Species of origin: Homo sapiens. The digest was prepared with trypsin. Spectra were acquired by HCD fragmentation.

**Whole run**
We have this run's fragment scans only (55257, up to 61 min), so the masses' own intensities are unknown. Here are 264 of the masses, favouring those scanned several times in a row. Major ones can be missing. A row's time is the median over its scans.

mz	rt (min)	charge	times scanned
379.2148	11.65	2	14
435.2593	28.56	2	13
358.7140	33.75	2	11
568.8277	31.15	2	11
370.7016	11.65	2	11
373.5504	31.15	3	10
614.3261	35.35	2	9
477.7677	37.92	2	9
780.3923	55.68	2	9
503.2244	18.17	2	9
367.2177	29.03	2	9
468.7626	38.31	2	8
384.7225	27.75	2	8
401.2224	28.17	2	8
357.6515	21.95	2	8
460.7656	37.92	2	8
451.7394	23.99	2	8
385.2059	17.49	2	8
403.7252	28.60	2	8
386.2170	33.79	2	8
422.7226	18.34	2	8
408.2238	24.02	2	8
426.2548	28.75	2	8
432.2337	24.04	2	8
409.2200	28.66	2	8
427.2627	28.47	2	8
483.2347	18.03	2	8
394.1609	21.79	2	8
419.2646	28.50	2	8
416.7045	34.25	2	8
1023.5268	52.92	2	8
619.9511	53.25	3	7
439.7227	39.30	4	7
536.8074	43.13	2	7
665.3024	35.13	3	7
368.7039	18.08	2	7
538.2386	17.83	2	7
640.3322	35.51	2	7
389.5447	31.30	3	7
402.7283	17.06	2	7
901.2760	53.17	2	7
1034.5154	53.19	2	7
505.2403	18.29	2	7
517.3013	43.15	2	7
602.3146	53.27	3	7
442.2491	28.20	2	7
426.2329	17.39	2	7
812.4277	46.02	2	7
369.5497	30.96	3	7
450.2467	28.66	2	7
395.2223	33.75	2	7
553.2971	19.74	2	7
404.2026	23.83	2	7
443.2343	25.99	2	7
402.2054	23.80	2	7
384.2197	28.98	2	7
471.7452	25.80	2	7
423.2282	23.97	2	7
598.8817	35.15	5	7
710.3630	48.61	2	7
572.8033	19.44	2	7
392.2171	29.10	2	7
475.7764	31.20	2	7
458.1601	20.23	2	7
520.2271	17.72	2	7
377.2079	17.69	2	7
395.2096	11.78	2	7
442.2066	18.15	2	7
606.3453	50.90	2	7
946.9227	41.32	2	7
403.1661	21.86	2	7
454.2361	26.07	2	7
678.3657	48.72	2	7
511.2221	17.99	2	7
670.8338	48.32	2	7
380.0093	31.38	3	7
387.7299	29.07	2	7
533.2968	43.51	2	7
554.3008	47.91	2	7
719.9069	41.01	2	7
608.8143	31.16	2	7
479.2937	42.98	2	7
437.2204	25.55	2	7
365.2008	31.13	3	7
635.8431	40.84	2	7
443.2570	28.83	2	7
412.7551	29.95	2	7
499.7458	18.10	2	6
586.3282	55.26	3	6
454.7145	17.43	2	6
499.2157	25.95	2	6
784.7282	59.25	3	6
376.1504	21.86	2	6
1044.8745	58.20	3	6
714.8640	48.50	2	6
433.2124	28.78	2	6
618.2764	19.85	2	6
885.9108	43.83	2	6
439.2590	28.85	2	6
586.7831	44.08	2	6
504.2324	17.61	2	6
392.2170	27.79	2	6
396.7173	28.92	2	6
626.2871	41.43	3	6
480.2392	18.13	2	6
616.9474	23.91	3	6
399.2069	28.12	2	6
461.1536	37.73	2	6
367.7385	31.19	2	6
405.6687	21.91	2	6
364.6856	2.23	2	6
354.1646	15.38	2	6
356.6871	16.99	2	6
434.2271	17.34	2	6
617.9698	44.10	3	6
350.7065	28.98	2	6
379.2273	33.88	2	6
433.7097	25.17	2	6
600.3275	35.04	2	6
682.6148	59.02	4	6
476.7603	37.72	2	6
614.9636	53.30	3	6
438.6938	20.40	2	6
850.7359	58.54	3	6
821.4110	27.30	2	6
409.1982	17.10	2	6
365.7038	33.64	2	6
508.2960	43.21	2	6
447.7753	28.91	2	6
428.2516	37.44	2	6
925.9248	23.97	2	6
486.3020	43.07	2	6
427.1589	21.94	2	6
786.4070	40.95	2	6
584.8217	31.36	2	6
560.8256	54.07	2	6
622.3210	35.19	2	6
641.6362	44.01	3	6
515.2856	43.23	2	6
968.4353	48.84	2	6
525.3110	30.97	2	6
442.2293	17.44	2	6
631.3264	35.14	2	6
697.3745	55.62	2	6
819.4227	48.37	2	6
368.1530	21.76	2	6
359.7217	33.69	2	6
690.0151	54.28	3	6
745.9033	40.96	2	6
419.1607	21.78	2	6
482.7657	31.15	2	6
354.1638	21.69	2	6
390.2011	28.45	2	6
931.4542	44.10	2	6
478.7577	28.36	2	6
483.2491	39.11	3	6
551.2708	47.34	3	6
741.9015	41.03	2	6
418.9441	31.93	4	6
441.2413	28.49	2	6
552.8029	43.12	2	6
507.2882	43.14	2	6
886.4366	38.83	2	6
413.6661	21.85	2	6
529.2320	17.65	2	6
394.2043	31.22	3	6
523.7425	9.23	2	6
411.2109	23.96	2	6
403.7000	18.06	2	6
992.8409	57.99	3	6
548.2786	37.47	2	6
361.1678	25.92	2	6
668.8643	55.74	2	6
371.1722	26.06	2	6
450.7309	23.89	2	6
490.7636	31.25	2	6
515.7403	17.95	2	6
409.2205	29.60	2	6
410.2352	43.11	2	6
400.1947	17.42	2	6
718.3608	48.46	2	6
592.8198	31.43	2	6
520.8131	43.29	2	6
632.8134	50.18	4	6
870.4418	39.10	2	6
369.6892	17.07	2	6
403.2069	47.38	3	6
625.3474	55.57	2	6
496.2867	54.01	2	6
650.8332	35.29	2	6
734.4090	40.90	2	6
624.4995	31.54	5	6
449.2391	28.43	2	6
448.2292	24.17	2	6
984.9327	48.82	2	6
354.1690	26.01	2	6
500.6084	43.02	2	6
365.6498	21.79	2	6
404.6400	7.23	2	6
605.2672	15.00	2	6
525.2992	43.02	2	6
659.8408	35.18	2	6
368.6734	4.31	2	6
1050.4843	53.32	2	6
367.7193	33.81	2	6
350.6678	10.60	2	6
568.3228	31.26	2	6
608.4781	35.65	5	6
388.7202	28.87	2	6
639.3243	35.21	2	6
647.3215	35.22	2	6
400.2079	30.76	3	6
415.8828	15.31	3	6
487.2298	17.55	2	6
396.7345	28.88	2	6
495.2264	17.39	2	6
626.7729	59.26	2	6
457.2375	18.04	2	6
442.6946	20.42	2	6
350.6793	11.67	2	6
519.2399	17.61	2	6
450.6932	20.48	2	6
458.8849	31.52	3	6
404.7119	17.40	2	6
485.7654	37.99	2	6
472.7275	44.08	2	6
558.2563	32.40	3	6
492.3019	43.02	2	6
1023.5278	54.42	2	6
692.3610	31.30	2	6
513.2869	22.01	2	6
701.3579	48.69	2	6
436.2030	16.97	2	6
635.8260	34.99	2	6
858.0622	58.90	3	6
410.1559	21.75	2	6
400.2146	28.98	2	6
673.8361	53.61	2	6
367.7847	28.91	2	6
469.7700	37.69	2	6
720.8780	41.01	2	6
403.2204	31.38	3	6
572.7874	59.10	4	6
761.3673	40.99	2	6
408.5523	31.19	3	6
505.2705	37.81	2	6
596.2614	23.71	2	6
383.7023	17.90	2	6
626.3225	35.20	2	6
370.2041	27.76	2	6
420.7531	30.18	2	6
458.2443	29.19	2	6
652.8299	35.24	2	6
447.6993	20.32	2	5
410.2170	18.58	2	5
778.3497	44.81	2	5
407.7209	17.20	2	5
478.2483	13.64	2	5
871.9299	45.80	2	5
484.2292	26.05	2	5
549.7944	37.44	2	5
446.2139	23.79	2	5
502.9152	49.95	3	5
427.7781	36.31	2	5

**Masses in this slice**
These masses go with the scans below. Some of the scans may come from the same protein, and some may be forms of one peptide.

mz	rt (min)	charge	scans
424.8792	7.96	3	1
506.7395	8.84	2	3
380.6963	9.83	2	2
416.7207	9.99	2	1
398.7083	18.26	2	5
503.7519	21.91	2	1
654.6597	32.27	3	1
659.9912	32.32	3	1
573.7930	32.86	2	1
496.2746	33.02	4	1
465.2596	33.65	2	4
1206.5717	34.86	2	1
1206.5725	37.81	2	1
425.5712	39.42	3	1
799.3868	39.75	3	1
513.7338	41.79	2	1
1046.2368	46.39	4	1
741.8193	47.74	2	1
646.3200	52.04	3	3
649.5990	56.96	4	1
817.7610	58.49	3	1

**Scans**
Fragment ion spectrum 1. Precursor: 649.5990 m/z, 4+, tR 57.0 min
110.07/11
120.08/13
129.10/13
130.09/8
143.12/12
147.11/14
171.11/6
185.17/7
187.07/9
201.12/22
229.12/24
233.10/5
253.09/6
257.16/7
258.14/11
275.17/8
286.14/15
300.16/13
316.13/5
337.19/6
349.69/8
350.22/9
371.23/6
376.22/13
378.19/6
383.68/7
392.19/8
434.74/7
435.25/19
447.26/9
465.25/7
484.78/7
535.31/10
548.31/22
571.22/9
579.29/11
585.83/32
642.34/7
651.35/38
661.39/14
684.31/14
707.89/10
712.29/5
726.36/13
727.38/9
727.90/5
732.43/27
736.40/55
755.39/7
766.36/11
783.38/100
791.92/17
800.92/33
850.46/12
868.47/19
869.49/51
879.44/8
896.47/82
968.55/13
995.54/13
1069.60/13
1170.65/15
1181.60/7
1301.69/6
What each peak is:
147.11	y1 +K
275.17	y2 +Q
376.22	y3 +T
447.26	y4 +A
548.31	y5 +T
661.39	y6 +I
732.43	y7 +A
869.49	y8 +H
435.25	y8(2+)
968.55	y9 +V
484.78	y9(2+)
1069.60	y10 +T
535.31	y10(2+)
1170.65	y11 +T
585.83	y11(2+)
1301.69	y12 +M
651.35	y12(2+)
707.89	y13(2+) +L
736.40	y14(2+) +G
800.92	y15(2+) +E
850.46	y16(2+) +V
350.22	b3 +VIH
465.25	b4 +D
579.29	b5 +N
726.36	b6 +F
783.38	b7 +G
392.19	b7(2+)
896.47	b8 +I
995.54	b9 +V
1181.60	b11 +EG
129.10	y1-H2O
130.09	y1-NH3
257.16	y2-H2O
258.14	y2-NH3
642.34	y12-H2O(2+)
791.92	y15-H2O(2+)
766.36	b7-NH3
383.68	b7-NH3(2+)
879.44	b8-NH3
185.17	a2
755.39	a7
868.47	a8
143.12	internal GI-CO
171.11	internal GI
187.07	internal EG
201.12	internal TV
229.12	internal VE
233.10	internal MT
253.09	internal HD
286.14	internal VEG
300.16	internal EGL
110.07	imm. H
120.08	imm. F
Peptide: VIHDNFGIVEGLMTTVHAITATQK (prob. 0.99)
Source protein: Glyceraldehyde-3-phosphate dehydrogenase (GAPDH, P04406)

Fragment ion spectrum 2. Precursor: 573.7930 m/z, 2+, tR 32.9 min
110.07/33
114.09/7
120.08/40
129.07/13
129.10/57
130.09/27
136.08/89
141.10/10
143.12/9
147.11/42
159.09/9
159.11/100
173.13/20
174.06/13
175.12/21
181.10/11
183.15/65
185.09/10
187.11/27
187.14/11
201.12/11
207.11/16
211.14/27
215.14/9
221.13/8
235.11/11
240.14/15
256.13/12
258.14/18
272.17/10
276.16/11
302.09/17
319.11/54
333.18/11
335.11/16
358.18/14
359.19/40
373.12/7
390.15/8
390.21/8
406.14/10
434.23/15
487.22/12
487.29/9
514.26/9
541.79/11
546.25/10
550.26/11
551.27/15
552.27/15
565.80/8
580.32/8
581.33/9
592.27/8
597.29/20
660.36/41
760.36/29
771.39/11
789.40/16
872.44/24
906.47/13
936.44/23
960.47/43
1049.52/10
What each peak is:
147.11	y1 +K
276.16	y2 +E
660.36	y6
789.40	y7 +E
936.44	y8 +M[Oxidation]
1049.52	y9 +L
211.14	b2 +PL
358.18	b3 +M[Oxidation]
487.22	b4 +E
129.10	y1-H2O
130.09	y1-NH3
258.14	y2-H2O
771.39	y7-H2O
872.44	y8-CH4SO
183.15	a2
541.79	precursor-CH4SO(2+)
Peptide: PLM[Oxidation]EPSSIEK (prob. 0.99)
Source protein: Proteasome subunit alpha type-5 (PSMA5, P28066)

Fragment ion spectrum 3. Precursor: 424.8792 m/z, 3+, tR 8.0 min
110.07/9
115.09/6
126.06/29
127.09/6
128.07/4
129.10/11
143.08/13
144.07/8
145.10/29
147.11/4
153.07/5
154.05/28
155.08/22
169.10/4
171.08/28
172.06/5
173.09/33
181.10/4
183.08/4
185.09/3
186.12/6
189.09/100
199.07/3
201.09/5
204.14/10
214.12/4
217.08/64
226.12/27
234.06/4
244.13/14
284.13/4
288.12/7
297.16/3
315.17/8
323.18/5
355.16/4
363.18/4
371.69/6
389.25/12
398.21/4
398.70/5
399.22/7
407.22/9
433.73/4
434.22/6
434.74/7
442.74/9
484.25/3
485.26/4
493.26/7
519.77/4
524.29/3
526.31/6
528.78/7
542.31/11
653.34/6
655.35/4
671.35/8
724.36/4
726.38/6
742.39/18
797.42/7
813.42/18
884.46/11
What each peak is:
147.11	y1 +K
204.14	y2 +G
389.25	y3 +K[Carbamidomethyl]
526.31	y4 +H
655.35	y5 +E
726.38	y6 +A
797.42	y7 +A
399.22	y7(2+)
434.74	y8(2+) +A
485.26	y9(2+) +T
528.78	y10(2+) +S
217.08	b2 +SE
129.10	y1-H2O
186.12	y2-H2O
519.77	y10-H2O(2+)
199.07	b2-H2O
189.09	a2
214.12	internal AAA
226.12	internal TAA-H2O
244.13	internal TAA
315.17	internal TAAA
110.07	imm. H
Peptide: SESTAAAEHK[Carbamidomethyl]GK (prob. 0.85); another sequence or form (prob. 0.15)
Source protein: Phosphoenolpyruvate carboxykinase [GTP], mitochondrial (PCK2, Q16822)

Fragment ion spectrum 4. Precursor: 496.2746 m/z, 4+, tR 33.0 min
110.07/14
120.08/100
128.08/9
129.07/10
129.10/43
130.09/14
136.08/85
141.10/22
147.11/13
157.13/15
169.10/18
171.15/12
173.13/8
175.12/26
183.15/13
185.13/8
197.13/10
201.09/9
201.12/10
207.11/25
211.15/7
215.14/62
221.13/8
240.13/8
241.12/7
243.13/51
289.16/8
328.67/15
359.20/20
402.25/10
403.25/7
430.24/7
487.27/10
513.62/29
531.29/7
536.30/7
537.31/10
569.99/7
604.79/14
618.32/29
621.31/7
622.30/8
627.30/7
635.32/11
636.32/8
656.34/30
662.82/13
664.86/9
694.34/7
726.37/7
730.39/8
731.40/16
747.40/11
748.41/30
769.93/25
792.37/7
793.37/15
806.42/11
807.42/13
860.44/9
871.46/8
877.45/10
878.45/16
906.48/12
What each peak is:
175.12	y1 +R
430.24	y4 +GTP
656.34	y6 +PE
328.67	y6(2+)
871.46	y8 +SK
536.30	y10(2+) +SI
664.86	y12(2+) +EK
769.93	y14(2+) +PI
513.62	y14(3+)
537.31	y15(3+) +A
129.07	b2 +GA
207.11	y4-NH3(2+)
120.08	imm. F
Peptide: GAFPAPIEKSISKPEGTPR (prob. 0.99)

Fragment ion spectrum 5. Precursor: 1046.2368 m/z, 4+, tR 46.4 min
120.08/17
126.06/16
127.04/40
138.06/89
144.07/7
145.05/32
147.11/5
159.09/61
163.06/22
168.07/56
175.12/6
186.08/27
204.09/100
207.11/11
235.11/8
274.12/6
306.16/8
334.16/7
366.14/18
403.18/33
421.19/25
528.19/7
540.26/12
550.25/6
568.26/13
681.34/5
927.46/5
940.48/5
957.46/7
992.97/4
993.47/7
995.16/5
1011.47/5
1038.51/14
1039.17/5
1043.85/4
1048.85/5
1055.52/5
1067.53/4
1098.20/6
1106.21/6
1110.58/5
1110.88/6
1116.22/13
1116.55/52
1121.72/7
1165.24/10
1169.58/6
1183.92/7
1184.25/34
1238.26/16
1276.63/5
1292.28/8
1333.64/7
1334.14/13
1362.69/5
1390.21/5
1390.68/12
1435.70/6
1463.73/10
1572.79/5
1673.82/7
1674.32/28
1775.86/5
What each peak is:
175.12	y1 +R
1067.53	y19(2+)
235.11	b2 +FS
421.19	b3 +W
568.26	b4 +F
681.34	b5 +I
957.46	b16(2+)
992.97	b17(2+) +A
403.18	b3-H2O
550.25	b4-H2O
207.11	a2
540.26	a4
138.06	HexNAc fragment
144.07	HexNAc fragment
168.07	HexNAc-2H2O
186.08	HexNAc-H2O
204.09	HexNAc
366.14	HexHexNAc
528.19	Hex2HexNAc
1183.92	Y2(3+)
1673.82	Y1(2+)
274.12	internal SW
306.16	internal WF-CO
334.16	internal WF
120.08	imm. F
159.09	imm. W
993.47	b17(2+) M+1
1674.32	Y1(2+) M+1
Peptide: FSWFIDDVEVHTAQTHAPEKQSNSTLR plus an N-glycan near 1038 Da; its composition is open (prob. 0.90)

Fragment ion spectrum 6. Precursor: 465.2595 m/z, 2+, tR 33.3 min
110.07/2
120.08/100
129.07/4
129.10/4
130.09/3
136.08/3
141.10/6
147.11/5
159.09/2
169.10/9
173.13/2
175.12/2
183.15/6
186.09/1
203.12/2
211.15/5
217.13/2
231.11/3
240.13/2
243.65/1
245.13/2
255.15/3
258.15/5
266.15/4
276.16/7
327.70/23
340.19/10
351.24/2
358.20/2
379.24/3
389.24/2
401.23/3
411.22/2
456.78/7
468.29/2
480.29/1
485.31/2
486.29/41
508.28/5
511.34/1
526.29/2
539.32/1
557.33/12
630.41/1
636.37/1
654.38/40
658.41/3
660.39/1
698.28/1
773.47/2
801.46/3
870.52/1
What each peak is:
147.11	y1 +K
276.16	y2 +E
389.24	y3 +I
486.29	y4 +P
243.65	y4(2+)
557.33	y5 +A
654.38	y6 +P
327.70	y6(2+)
801.46	y7 +F
401.23	y7(2+)
129.07	b2 +GA
129.10	y1-H2O
130.09	y1-NH3
258.15	y2-H2O
468.29	y4-H2O
539.32	y5-H2O
636.37	y6-H2O
141.10	internal PA-CO
169.10	internal PA
183.15	internal PI-CO
211.15	internal PI
217.13	internal FP-CO
245.13	internal FP
266.15	internal PAP
340.19	internal PIE
379.24	internal PAPI
411.22	internal APIE
508.28	internal PAPIE
120.08	imm. F
Peptide: GAFPAPIEK (prob. 0.99)

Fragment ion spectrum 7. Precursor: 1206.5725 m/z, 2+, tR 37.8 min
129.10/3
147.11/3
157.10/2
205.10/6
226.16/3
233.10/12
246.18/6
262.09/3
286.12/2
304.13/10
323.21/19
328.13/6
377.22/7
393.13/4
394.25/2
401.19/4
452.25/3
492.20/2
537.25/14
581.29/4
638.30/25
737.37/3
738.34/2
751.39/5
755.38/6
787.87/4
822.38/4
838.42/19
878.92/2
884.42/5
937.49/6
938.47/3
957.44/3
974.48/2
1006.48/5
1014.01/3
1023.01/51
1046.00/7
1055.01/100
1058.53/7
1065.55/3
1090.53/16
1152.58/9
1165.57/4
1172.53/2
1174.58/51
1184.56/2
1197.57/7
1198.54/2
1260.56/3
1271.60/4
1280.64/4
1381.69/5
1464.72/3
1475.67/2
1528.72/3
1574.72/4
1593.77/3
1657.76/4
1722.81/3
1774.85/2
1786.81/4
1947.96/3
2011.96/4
What each peak is:
147.11	y1 +K
246.18	y2 +V
377.22	y3 +M
537.25	y4 +C[Carbamidomethyl]
638.30	y5 +T
751.39	y6 +I
838.42	y7 +S
937.49	y8 +V
1065.55	y9 +Q
1152.58	y10 +S
1280.64	y11 +Q
1381.69	y12 +T
1528.72	y13 +M[Oxidation]
1657.76	y14 +E
1786.81	y15 +E
2011.96	y17 +PK
1006.48	y17(2+)
1055.01	y18(2+) +P
1090.53	y19(2+) +A
233.10	b2 +TM
304.13	b3 +A
401.19	b4 +P
755.38	b7 +PKE
884.42	b8 +E
1260.56	b11 +M[Oxidation]TQ
1475.67	b13 +SQ
738.34	b13(2+)
1574.72	b14 +V
787.87	b14(2+)
1774.85	b16 +SI
129.10	y1-H2O
1464.72	y13-CH4SO
1593.77	y14-CH4SO
1722.81	y15-CH4SO
1947.96	y17-CH4SO
974.48	y17-CH4SO(2+)
1023.01	y18-CH4SO(2+)
1046.00	y18-H2O(2+)
1058.53	y19-CH4SO(2+)
286.12	b3-H2O
737.37	b7-H2O
822.38	b15-H2O(2+)
878.92	b16-H2O(2+)
205.10	a2
1174.58	precursor-CH4SO(2+)
1197.57	precursor-H2O(2+)
226.16	internal PK
262.09	internal TC[Carbamidomethyl]
323.21	internal PPK
393.13	internal TC[Carbamidomethyl]M
394.25	internal APPK
452.25	internal PPKE
492.20	internal TC[Carbamidomethyl]MV
581.29	internal PPKEE
Peptide: TMAPPKEEM[Oxidation]TQSQVSITC[Carbamidomethyl]MVK (prob. 0.99)

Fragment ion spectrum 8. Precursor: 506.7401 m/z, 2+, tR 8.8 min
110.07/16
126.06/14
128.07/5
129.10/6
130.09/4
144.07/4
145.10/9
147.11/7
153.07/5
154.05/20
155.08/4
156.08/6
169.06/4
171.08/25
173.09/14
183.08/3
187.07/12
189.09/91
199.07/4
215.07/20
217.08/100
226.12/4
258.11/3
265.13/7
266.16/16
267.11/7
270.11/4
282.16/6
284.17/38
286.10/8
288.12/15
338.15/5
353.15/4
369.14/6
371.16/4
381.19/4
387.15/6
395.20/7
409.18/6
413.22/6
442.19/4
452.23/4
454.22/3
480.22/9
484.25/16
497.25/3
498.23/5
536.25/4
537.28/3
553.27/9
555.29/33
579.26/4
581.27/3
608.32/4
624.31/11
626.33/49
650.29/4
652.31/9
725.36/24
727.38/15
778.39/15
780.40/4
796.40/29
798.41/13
What each peak is:
147.11	y1 +K
284.17	y2 +H
413.22	y3 +E
484.25	y4 +A
555.29	y5 +A
626.33	y6 +A
727.38	y7 +T
796.40	y8 +S[Dehydrated]
217.08	b2 +SE
286.10	b3 +S[Dehydrated]
387.15	b4 +T
129.10	y1-H2O
130.09	y1-NH3
266.16	y2-H2O
395.20	y3-H2O
537.28	y5-H2O
608.32	y6-H2O
778.39	y8-H2O
454.22	y9-H2O(2+)
199.07	b2-H2O
369.14	b4-H2O
189.09	a2
258.11	a3
145.10	internal TA-CO
153.07	internal S[Dehydrated]T-H2O
155.08	internal TA-H2O
171.08	internal S[Dehydrated]T
173.09	internal TA
267.11	internal EH
338.15	internal AEH
371.16	internal ES[Dehydrated]TA
409.18	internal AAEH
110.07	imm. H
Peptide: SES[Dehydrated]TAAAEHK (prob. 0.90)
Source protein: Phosphoenolpyruvate carboxykinase [GTP], mitochondrial (PCK2, Q16822)

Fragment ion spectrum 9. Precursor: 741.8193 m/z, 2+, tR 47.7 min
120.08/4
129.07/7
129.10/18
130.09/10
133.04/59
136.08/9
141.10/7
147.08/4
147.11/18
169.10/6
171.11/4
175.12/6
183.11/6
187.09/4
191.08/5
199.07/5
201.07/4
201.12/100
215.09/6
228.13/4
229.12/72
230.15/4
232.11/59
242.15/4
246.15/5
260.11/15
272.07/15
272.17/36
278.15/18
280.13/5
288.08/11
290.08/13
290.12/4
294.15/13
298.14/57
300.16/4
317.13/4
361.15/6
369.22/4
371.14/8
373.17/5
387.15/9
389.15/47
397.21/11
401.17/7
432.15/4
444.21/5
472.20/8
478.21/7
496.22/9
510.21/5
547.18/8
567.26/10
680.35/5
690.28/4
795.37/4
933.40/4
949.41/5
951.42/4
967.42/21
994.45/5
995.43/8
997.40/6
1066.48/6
What each peak is: none
Peptide: no peptide assigned

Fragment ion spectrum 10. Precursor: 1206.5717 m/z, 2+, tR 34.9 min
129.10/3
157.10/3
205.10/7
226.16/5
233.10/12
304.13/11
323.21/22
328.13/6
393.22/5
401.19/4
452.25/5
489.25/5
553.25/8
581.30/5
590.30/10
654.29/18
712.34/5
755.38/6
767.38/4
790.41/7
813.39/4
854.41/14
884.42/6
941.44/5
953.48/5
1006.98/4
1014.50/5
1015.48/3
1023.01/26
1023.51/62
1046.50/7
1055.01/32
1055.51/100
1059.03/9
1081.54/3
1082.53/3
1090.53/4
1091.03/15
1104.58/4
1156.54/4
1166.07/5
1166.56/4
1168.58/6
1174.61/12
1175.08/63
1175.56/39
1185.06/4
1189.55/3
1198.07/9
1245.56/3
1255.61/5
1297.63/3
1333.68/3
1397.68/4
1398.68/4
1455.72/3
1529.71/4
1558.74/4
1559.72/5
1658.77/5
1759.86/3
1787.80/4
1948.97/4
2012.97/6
Same precursor as scan 7, but 3 min earlier. A modification may sit on another residue here, which would move the fragments between the two sites. The peaks in common include scan 7's b2, b3, b4, b7, b8, y18(2+) and y19(2+).
What each peak is:
393.22	y3 +M[Oxidation]VK
553.25	y4 +C[Carbamidomethyl]
654.29	y5 +T
767.38	y6 +I
854.41	y7 +S
953.48	y8 +V
1081.54	y9 +Q
1168.58	y10 +S
1397.68	y12 +TQ
1055.01	y18(2+)
1090.53	y19(2+) +A
233.10	b2 +TM
304.13	b3 +A
401.19	b4 +P
755.38	b7 +PKE
884.42	b8 +E
1558.74	b14
129.10	y1-H2O
489.25	y4-CH4SO
590.30	y5-CH4SO
790.41	y7-CH4SO
1104.58	y10-CH4SO
1333.68	y12-CH4SO
1023.01	y18-CH4SO(2+)
1046.50	y18-NH3(2+)
205.10	a2
323.21	internal PPK
452.25	internal PPKE
581.30	internal PPKEE
712.34	internal PPKEEM
1023.51	y18-CH4SO(2+) M+1
1398.68	y12 M+1
Peptide: TMAPPKEEMTQSQVSITC[Carbamidomethyl]M[Oxidation]VK (prob. 0.99)

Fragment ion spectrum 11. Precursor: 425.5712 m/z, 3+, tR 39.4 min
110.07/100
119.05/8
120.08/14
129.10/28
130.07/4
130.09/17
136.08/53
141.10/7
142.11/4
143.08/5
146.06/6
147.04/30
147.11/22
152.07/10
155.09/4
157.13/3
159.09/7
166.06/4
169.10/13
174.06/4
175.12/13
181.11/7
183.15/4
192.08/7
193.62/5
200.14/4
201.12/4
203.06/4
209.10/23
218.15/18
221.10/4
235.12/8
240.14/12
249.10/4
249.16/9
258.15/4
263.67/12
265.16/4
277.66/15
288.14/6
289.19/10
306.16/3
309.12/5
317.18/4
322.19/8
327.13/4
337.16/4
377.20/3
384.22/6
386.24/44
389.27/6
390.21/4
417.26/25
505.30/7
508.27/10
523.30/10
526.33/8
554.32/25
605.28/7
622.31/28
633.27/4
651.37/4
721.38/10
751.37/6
What each peak is:
175.12	y1 +R
322.19	y2 +F
508.27	y3 +W
622.31	y4 +N
721.38	y5 +V
417.26	b3 +RIF
554.32	b4 +H
277.66	b4(2+)
384.22	b6(2+) +VN
605.28	y4-NH3
389.27	a3
526.33	a4
110.07	imm. H
120.08	imm. F
159.09	imm. W
Peptide: RIFHVNWFR (prob. 0.99)
Source protein: Phosphoenolpyruvate carboxykinase [GTP], mitochondrial (PCK2, Q16822)

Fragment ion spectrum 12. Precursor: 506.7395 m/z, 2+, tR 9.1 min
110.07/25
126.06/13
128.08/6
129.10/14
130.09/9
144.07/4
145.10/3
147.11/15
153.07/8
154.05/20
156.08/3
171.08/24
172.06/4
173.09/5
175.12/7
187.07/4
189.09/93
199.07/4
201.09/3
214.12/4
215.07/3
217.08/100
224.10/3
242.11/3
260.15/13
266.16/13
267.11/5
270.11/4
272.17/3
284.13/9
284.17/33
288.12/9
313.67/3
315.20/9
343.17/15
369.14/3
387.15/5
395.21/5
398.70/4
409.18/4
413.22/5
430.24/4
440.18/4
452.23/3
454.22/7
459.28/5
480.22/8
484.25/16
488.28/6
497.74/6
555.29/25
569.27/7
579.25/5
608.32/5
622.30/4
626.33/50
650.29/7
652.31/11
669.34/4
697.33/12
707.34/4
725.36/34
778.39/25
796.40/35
What each peak is:
147.11	y1 +K
284.17	y2 +H
413.22	y3 +E
484.25	y4 +A
555.29	y5 +A
626.33	y6 +A
313.67	y6(2+)
796.40	y8 +S[Dehydrated]T
398.70	y8(2+)
217.08	b2 +SE
387.15	b4 +S[Dehydrated]T
129.10	y1-H2O
130.09	y1-NH3
266.16	y2-H2O
395.21	y3-H2O
608.32	y6-H2O
778.39	y8-H2O
454.22	y9-H2O(2+)
199.07	b2-H2O
369.14	b4-H2O
440.18	b5-H2O
189.09	a2
497.74	precursor-H2O(2+)
145.10	internal TA-CO
153.07	internal S[Dehydrated]T-H2O
171.08	internal S[Dehydrated]T
173.09	internal TA
201.09	internal AE
214.12	internal AAA
224.10	internal S[Dehydrated]TA-H2O
242.11	internal S[Dehydrated]TA
267.11	internal EH
409.18	internal AAEH
110.07	imm. H
Peptide: SES[Dehydrated]TAAAEHK (prob. 0.45); SEST[Dehydrated]AAAEHK (prob. 0.45)
Localization is not certain.
Source protein: Phosphoenolpyruvate carboxykinase [GTP], mitochondrial (PCK2, Q16822)

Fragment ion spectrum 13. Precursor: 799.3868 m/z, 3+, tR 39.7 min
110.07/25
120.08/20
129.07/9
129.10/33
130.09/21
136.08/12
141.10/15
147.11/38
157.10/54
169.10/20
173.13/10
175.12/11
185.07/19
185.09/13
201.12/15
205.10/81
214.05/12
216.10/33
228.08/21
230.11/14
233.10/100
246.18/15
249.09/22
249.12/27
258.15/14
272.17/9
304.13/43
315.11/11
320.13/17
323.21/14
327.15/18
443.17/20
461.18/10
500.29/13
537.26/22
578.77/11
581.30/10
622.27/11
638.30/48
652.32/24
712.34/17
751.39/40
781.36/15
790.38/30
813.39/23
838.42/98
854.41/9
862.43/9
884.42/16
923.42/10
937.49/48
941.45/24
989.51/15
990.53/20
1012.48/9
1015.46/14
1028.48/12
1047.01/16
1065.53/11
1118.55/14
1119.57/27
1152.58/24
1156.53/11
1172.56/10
Compared with scan 10, this peptide measures about 15.99 Da lighter. The peaks in common include that scan's b2, b3 and b8. Shifted by that mass: scan 10's y4 to 537.26, y5 to 638.30, y6 to 751.39, y7 to 838.42, y8 to 937.49.
What each peak is:
147.11	y1 +K
246.18	y2 +V
537.26	y4 +C[Carbamidomethyl]M
638.30	y5 +T
751.39	y6 +I
838.42	y7 +S
937.49	y8 +V
1152.58	y10 +SQ
1047.01	y18(2+)
233.10	b2 +TM
304.13	b3 +A
884.42	b8
1015.46	b9 +M
129.10	y1-H2O
130.09	y1-NH3
941.45	y16-NH3(2+)
205.10	a2
141.10	internal AP-CO
169.10	internal AP
173.13	internal SI-CO
201.12	internal SI
216.10	internal QS
230.11	internal TQ
258.15	internal KE
323.21	internal PPK
581.30	internal PPKEE
712.34	internal PPKEEM
Peptide: TMAPPKEEMTQSQVSITC[Carbamidomethyl]MVK (prob. 0.99)

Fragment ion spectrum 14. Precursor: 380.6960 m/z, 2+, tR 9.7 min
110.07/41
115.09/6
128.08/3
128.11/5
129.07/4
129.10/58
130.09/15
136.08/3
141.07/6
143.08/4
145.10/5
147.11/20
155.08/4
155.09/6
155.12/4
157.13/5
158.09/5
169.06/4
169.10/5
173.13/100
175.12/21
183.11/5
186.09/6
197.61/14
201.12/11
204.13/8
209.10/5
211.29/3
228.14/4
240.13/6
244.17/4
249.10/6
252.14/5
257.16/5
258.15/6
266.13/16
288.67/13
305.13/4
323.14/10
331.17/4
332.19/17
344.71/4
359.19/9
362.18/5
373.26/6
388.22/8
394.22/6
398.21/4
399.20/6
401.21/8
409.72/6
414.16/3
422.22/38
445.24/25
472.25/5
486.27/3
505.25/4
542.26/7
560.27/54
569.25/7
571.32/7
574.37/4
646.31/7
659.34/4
What each peak is:
147.11	y1 +K
204.13	y2 +G
388.22	y4 +PS
445.24	y5 +G
560.27	y6 +D
659.34	y7 +V
201.12	b2 +TV
129.10	y1-H2O
130.09	y1-NH3
542.26	y6-H2O
183.11	b2-H2O
173.13	a2
Peptide: TVDGPSGK (prob. 0.95)
Source protein: Glyceraldehyde-3-phosphate dehydrogenase (GAPDH, P04406)

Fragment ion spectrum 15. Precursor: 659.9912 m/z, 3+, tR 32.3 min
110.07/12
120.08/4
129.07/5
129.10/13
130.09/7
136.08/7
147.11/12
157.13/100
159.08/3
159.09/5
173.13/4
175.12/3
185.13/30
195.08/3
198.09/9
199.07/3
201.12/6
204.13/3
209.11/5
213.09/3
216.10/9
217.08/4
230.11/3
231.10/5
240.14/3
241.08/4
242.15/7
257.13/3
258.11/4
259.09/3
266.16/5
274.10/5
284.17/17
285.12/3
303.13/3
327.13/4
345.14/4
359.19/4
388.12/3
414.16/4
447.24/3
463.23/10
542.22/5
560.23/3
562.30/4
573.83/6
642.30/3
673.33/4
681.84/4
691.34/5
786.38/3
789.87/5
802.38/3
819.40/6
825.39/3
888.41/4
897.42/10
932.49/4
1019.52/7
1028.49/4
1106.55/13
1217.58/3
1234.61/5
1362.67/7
What each peak is: none
Peptide: none found

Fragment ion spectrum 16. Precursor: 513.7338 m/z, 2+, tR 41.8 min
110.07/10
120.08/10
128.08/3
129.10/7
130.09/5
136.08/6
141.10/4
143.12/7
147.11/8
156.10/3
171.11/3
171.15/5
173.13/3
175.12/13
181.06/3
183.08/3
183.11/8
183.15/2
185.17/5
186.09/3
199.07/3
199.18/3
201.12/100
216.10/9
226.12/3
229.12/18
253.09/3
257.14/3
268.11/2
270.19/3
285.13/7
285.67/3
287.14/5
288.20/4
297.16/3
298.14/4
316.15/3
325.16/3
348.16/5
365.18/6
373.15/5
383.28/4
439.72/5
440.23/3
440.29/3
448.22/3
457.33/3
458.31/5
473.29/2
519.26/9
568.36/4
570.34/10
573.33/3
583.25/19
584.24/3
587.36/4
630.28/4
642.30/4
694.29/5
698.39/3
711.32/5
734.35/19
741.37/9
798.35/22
What each peak is:
147.11	y1 +K
365.18	y2 +W[Dioxidation]
583.25	y4 +AM[Oxidation]
711.32	y5 +Q
798.35	y6 +S
229.12	b2 +DL
316.15	b3 +S
129.10	y1-H2O
130.09	y1-NH3
348.16	y2-NH3
448.22	y3-CH4SO
519.26	y4-CH4SO
694.29	y5-NH3
734.35	y6-CH4SO
298.14	b3-H2O
201.12	a2
216.10	internal SQ
287.14	internal SQA
Peptide: DLSQAM[Oxidation]W[Dioxidation]K (prob. 0.90)
Source protein: Unconventional myosin-Ib (MYO1B, O43795)

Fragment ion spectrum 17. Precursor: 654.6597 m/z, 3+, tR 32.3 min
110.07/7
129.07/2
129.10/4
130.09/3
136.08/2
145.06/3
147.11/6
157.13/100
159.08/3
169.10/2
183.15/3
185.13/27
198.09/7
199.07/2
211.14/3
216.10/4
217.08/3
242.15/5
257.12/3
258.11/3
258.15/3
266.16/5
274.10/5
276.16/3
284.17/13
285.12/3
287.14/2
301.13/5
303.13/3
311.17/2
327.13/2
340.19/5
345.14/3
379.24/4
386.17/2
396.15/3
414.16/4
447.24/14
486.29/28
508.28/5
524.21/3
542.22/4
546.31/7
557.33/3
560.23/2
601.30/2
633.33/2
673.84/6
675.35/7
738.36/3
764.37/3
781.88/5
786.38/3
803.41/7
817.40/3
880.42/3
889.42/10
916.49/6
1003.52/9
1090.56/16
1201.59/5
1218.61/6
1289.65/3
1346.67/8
What each peak is:
147.11	y1 +K
284.17	y2 +H
447.24	y3 +Y
546.31	y4 +V
675.35	y5 +E
803.41	y6 +Q
916.49	y7 +L
1003.52	y8 +S
1090.56	y9 +S
1218.61	y10 +Q
1289.65	y11 +A
1346.67	y12 +G
673.84	y12(2+)
738.36	y13(2+) +E
781.88	y14(2+) +S
817.40	y15(2+) +A
889.42	y17(2+) +GS
185.13	b2 +AI
242.15	b3 +G
129.10	y1-H2O
130.09	y1-NH3
266.16	y2-H2O
786.38	y6-NH3
1201.59	y10-NH3
601.30	y10-NH3(2+)
880.42	y17-H2O(2+)
311.17	b4-H2O
157.13	a2
129.07	internal GA
145.06	internal GS
159.08	internal SA
198.09	internal QS-H2O
199.07	internal SE-H2O
216.10	internal QS
217.08	internal SE
257.12	internal GAQ
258.11	internal QE
258.15	internal IGS
274.10	internal SEG
285.12	internal QSS-H2O
287.14	internal AQS
301.13	internal YH
303.13	internal QSS
345.14	internal ASEG
386.17	internal EGAQ
110.07	imm. H
136.08	imm. Y
Peptide: AIGSASEGAQSSLQEVYHK (prob. 0.99)
Source protein: Proteasome subunit alpha type-5 (PSMA5, P28066)

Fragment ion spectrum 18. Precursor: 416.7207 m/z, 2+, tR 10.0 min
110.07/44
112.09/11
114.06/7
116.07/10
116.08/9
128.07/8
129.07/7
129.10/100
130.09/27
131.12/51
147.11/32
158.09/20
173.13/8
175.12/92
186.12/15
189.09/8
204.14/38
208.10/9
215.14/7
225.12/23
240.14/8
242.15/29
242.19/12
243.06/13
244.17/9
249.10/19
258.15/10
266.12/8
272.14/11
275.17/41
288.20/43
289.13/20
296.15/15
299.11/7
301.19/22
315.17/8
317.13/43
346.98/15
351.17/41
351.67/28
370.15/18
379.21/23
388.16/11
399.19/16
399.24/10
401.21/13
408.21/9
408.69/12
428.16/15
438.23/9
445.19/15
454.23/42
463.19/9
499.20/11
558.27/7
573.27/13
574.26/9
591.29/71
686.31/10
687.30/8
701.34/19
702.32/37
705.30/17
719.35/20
What each peak is:
147.11	y1 +K
204.14	y2 +G
275.17	y3 +A
438.23	y4 +Y
591.29	y5 +H[Oxidation]
296.15	y5(2+)
719.35	y6 +Q
242.15	b2 +IQ
558.27	b4 +H[Oxidation]Y
129.10	y1-H2O
130.09	y1-NH3
186.12	y2-H2O
258.15	y3-NH3
574.26	y5-NH3
702.32	y6-NH3
351.67	y6-NH3(2+)
225.12	b2-NH3
408.21	precursor-NH3(2+)
388.16	internal H[Oxidation]YA
445.19	internal QH[Oxidation]Y
110.07	imm. H
Peptide: IQH[Oxidation]YAGK (prob. 0.40); another sequence or form (prob. 0.60)
Source protein: Unconventional myosin-Ib (MYO1B, O43795) (or a close relative), if the peptide is right

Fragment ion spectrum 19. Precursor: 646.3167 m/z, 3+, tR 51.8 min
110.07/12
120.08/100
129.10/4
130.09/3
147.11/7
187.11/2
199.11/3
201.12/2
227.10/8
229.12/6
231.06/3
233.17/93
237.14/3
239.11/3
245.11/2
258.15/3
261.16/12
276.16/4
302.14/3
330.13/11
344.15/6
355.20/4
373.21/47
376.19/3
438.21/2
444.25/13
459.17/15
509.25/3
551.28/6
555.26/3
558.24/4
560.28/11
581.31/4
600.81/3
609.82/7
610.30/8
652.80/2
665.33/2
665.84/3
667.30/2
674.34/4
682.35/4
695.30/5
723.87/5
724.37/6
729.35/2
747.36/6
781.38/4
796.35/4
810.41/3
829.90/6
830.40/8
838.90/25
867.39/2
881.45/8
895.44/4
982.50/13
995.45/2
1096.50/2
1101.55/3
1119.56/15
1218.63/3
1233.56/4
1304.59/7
What each peak is:
147.11	y1 +K
276.16	y2 +E
373.21	y3 +P
187.11	y3(2+)
444.25	y4 +A
581.31	y5 +H
682.35	y6 +T
810.41	y7 +Q
881.45	y8 +A
982.50	y9 +T
1119.56	y10 +H
560.28	y10(2+)
1218.63	y11 +V
609.82	y11(2+)
674.34	y12(2+) +E
723.87	y13(2+) +V
781.38	y14(2+) +D
838.90	y15(2+) +D
895.44	y16(2+) +I
261.16	b2 +FI
376.19	b3 +D
747.36	b13(2+)
129.10	y1-H2O
130.09	y1-NH3
258.15	y2-H2O
355.20	y3-H2O
665.33	y6-NH3
1101.55	y10-H2O
551.28	y10-H2O(2+)
600.81	y11-H2O(2+)
829.90	y15-H2O(2+)
233.17	a2
199.11	internal PE-CO
201.12	internal ID-CO
227.10	internal PE
229.12	internal ID
231.06	internal DD
237.14	internal VH
239.11	internal HT
330.13	internal DDV
344.15	internal IDD
438.21	internal HTAQ
459.17	internal DDVE
110.07	imm. H
120.08	imm. F
724.37	y13(2+) M+1
830.40	y15-H2O(2+) M+1
Peptide: FIDDVEVHTAQTHAPEK (prob. 0.90)

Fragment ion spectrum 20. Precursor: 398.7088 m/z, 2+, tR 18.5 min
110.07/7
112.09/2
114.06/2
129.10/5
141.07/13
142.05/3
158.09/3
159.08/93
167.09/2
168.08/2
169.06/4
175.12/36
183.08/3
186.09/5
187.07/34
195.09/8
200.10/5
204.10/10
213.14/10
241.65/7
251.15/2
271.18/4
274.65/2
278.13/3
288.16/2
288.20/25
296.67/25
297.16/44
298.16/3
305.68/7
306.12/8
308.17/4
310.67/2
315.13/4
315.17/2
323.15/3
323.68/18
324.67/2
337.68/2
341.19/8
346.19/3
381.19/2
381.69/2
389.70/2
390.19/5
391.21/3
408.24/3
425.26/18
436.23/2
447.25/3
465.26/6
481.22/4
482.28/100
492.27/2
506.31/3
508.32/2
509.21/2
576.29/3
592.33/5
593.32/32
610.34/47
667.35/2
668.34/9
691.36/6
What each peak is:
175.12	y1 +R
288.20	y2 +L
425.26	y3 +H
668.34	y5 +QD
509.21	b5
158.09	y1-NH3
271.18	y2-NH3
408.24	y3-NH3
481.22	a5
389.70	precursor-H2O(2+)
390.19	precursor-NH3(2+)
110.07	imm. H
112.09	imm. R-NH3
Peptide: GAQDHLR (prob. 0.95)
Source protein: E3 ubiquitin-protein ligase MARCHF2 (MARCHF2, Q9P0N8)

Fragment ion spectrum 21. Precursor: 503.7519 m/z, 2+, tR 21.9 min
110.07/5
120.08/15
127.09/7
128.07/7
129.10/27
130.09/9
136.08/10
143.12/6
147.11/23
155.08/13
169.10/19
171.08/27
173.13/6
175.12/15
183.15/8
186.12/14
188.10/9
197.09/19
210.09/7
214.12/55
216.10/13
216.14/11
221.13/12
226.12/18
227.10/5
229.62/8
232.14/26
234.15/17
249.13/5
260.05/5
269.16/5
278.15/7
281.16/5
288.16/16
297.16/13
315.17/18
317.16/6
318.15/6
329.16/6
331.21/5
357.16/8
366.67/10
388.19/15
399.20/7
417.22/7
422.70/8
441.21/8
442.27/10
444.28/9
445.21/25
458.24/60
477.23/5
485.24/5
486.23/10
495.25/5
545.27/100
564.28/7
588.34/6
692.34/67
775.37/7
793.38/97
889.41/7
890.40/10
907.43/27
What each peak is:
175.12	y1 +R
232.14	y2 +G
458.24	y4 +PE
229.62	y4(2+)
545.27	y5 +S
692.34	y6 +F
793.38	y7 +T
907.43	y8 +N
214.12	b2 +VN
315.17	b3 +T
441.21	y4-NH3
388.19	y7-H2O(2+)
889.41	y8-H2O
890.40	y8-NH3
197.09	b2-NH3
297.16	b3-H2O
445.21	b4-NH3
186.12	a2
188.10	internal NT-CO
216.10	internal NT
221.13	internal TF-CO
227.10	internal PE
249.13	internal TF
120.08	imm. F
Peptide: VNTFSPEGR (prob. 0.99)
Source protein: Proteasome subunit alpha type-5 (PSMA5, P28066)

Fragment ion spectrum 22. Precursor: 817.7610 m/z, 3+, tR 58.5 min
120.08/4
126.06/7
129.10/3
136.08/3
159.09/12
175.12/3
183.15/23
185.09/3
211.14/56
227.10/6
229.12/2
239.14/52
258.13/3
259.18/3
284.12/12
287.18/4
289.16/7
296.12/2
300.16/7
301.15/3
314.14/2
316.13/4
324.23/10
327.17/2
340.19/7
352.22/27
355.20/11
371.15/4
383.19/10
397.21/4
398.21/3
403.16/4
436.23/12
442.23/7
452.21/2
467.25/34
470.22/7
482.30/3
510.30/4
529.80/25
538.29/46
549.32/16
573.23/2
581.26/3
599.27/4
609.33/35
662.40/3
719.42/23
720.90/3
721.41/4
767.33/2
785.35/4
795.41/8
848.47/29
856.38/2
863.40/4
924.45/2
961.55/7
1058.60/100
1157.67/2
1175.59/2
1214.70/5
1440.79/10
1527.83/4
What each peak is:
175.12	y1 +R
289.16	y3 +GG
436.23	y4 +F
549.32	y5 +I
662.40	y6 +I
848.47	y8 +DA
961.55	y9 +I
1058.60	y10 +P
529.80	y10(2+)
1157.67	y11 +V
1214.70	y12 +G
1440.79	y14 +PE
720.90	y14(2+)
211.14	b2 +PI
183.15	a2
227.10	internal PE
229.12	internal ID
284.12	internal DPA
300.16	internal IDA
316.13	internal WE
383.19	internal PEGV
397.21	internal PIDA
510.30	internal PIDAI
120.08	imm. F
159.09	imm. W
Peptide: PIMDPAWEAPEGVPIDAIIFGGR (prob. 0.90)
Source protein: Phosphoenolpyruvate carboxykinase [GTP], mitochondrial (PCK2, Q16822)

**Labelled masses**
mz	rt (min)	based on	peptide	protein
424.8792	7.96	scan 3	SESTAAAEHK[Carbamidomethyl]GK	PCK2
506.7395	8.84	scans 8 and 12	SES[Dehydrated]TAAAEHK	PCK2
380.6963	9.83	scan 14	TVDGPSGK	GAPDH
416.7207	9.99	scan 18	IQH[Oxidation]YAGK (only a guess)	MYO1B (or a close relative), if the peptide is right
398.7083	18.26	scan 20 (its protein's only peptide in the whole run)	GAQDHLR	MARCHF2 (rests on one peptide)
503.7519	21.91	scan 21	VNTFSPEGR	PSMA5
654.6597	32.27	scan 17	AIGSASEGAQSSLQEVYHK	PSMA5
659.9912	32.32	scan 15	unlabelled	-
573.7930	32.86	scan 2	PLM[Oxidation]EPSSIEK	PSMA5
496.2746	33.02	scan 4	GAFPAPIEKSISKPEGTPR	-
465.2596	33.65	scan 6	GAFPAPIEK	-
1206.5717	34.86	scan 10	TMAPPKEEMTQSQVSITC[Carbamidomethyl]M[Oxidation]VK	-
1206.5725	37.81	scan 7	TMAPPKEEM[Oxidation]TQSQVSITC[Carbamidomethyl]MVK	-
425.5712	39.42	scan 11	RIFHVNWFR	PCK2
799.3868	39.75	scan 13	TMAPPKEEMTQSQVSITC[Carbamidomethyl]MVK	-
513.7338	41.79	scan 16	DLSQAM[Oxidation]W[Dioxidation]K	MYO1B
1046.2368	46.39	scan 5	FSWFIDDVEVHTAQTHAPEKQSNSTLR, glycosylated (about 1038 Da of glycan, composition uncertain)	-
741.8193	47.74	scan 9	unlabelled	-
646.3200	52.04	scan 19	FIDDVEVHTAQTHAPEK	-
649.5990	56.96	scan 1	VIHDNFGIVEGLMTTVHAITATQK	GAPDH
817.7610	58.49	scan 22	PIMDPAWEAPEGVPIDAIIFGGR	PCK2

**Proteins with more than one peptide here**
- Scans 1 and 14: 2 peptides of Glyceraldehyde-3-phosphate dehydrogenase (GAPDH, P04406). These scans cover residues 163-194 of its 335 residues.
- Scans 2, 17 and 21: 3 peptides of Proteasome subunit alpha type-5 (PSMA5, P28066). These scans cover residues 12-20, 57-66 and 169-187 of its 241 residues.
- Scans 3, 8, 11, 12 and 22: 4 peptides of Phosphoenolpyruvate carboxykinase [GTP], mitochondrial (PCK2, Q16822). These scans cover residues 432-454, 480-491 and 528-536 of its 640 residues.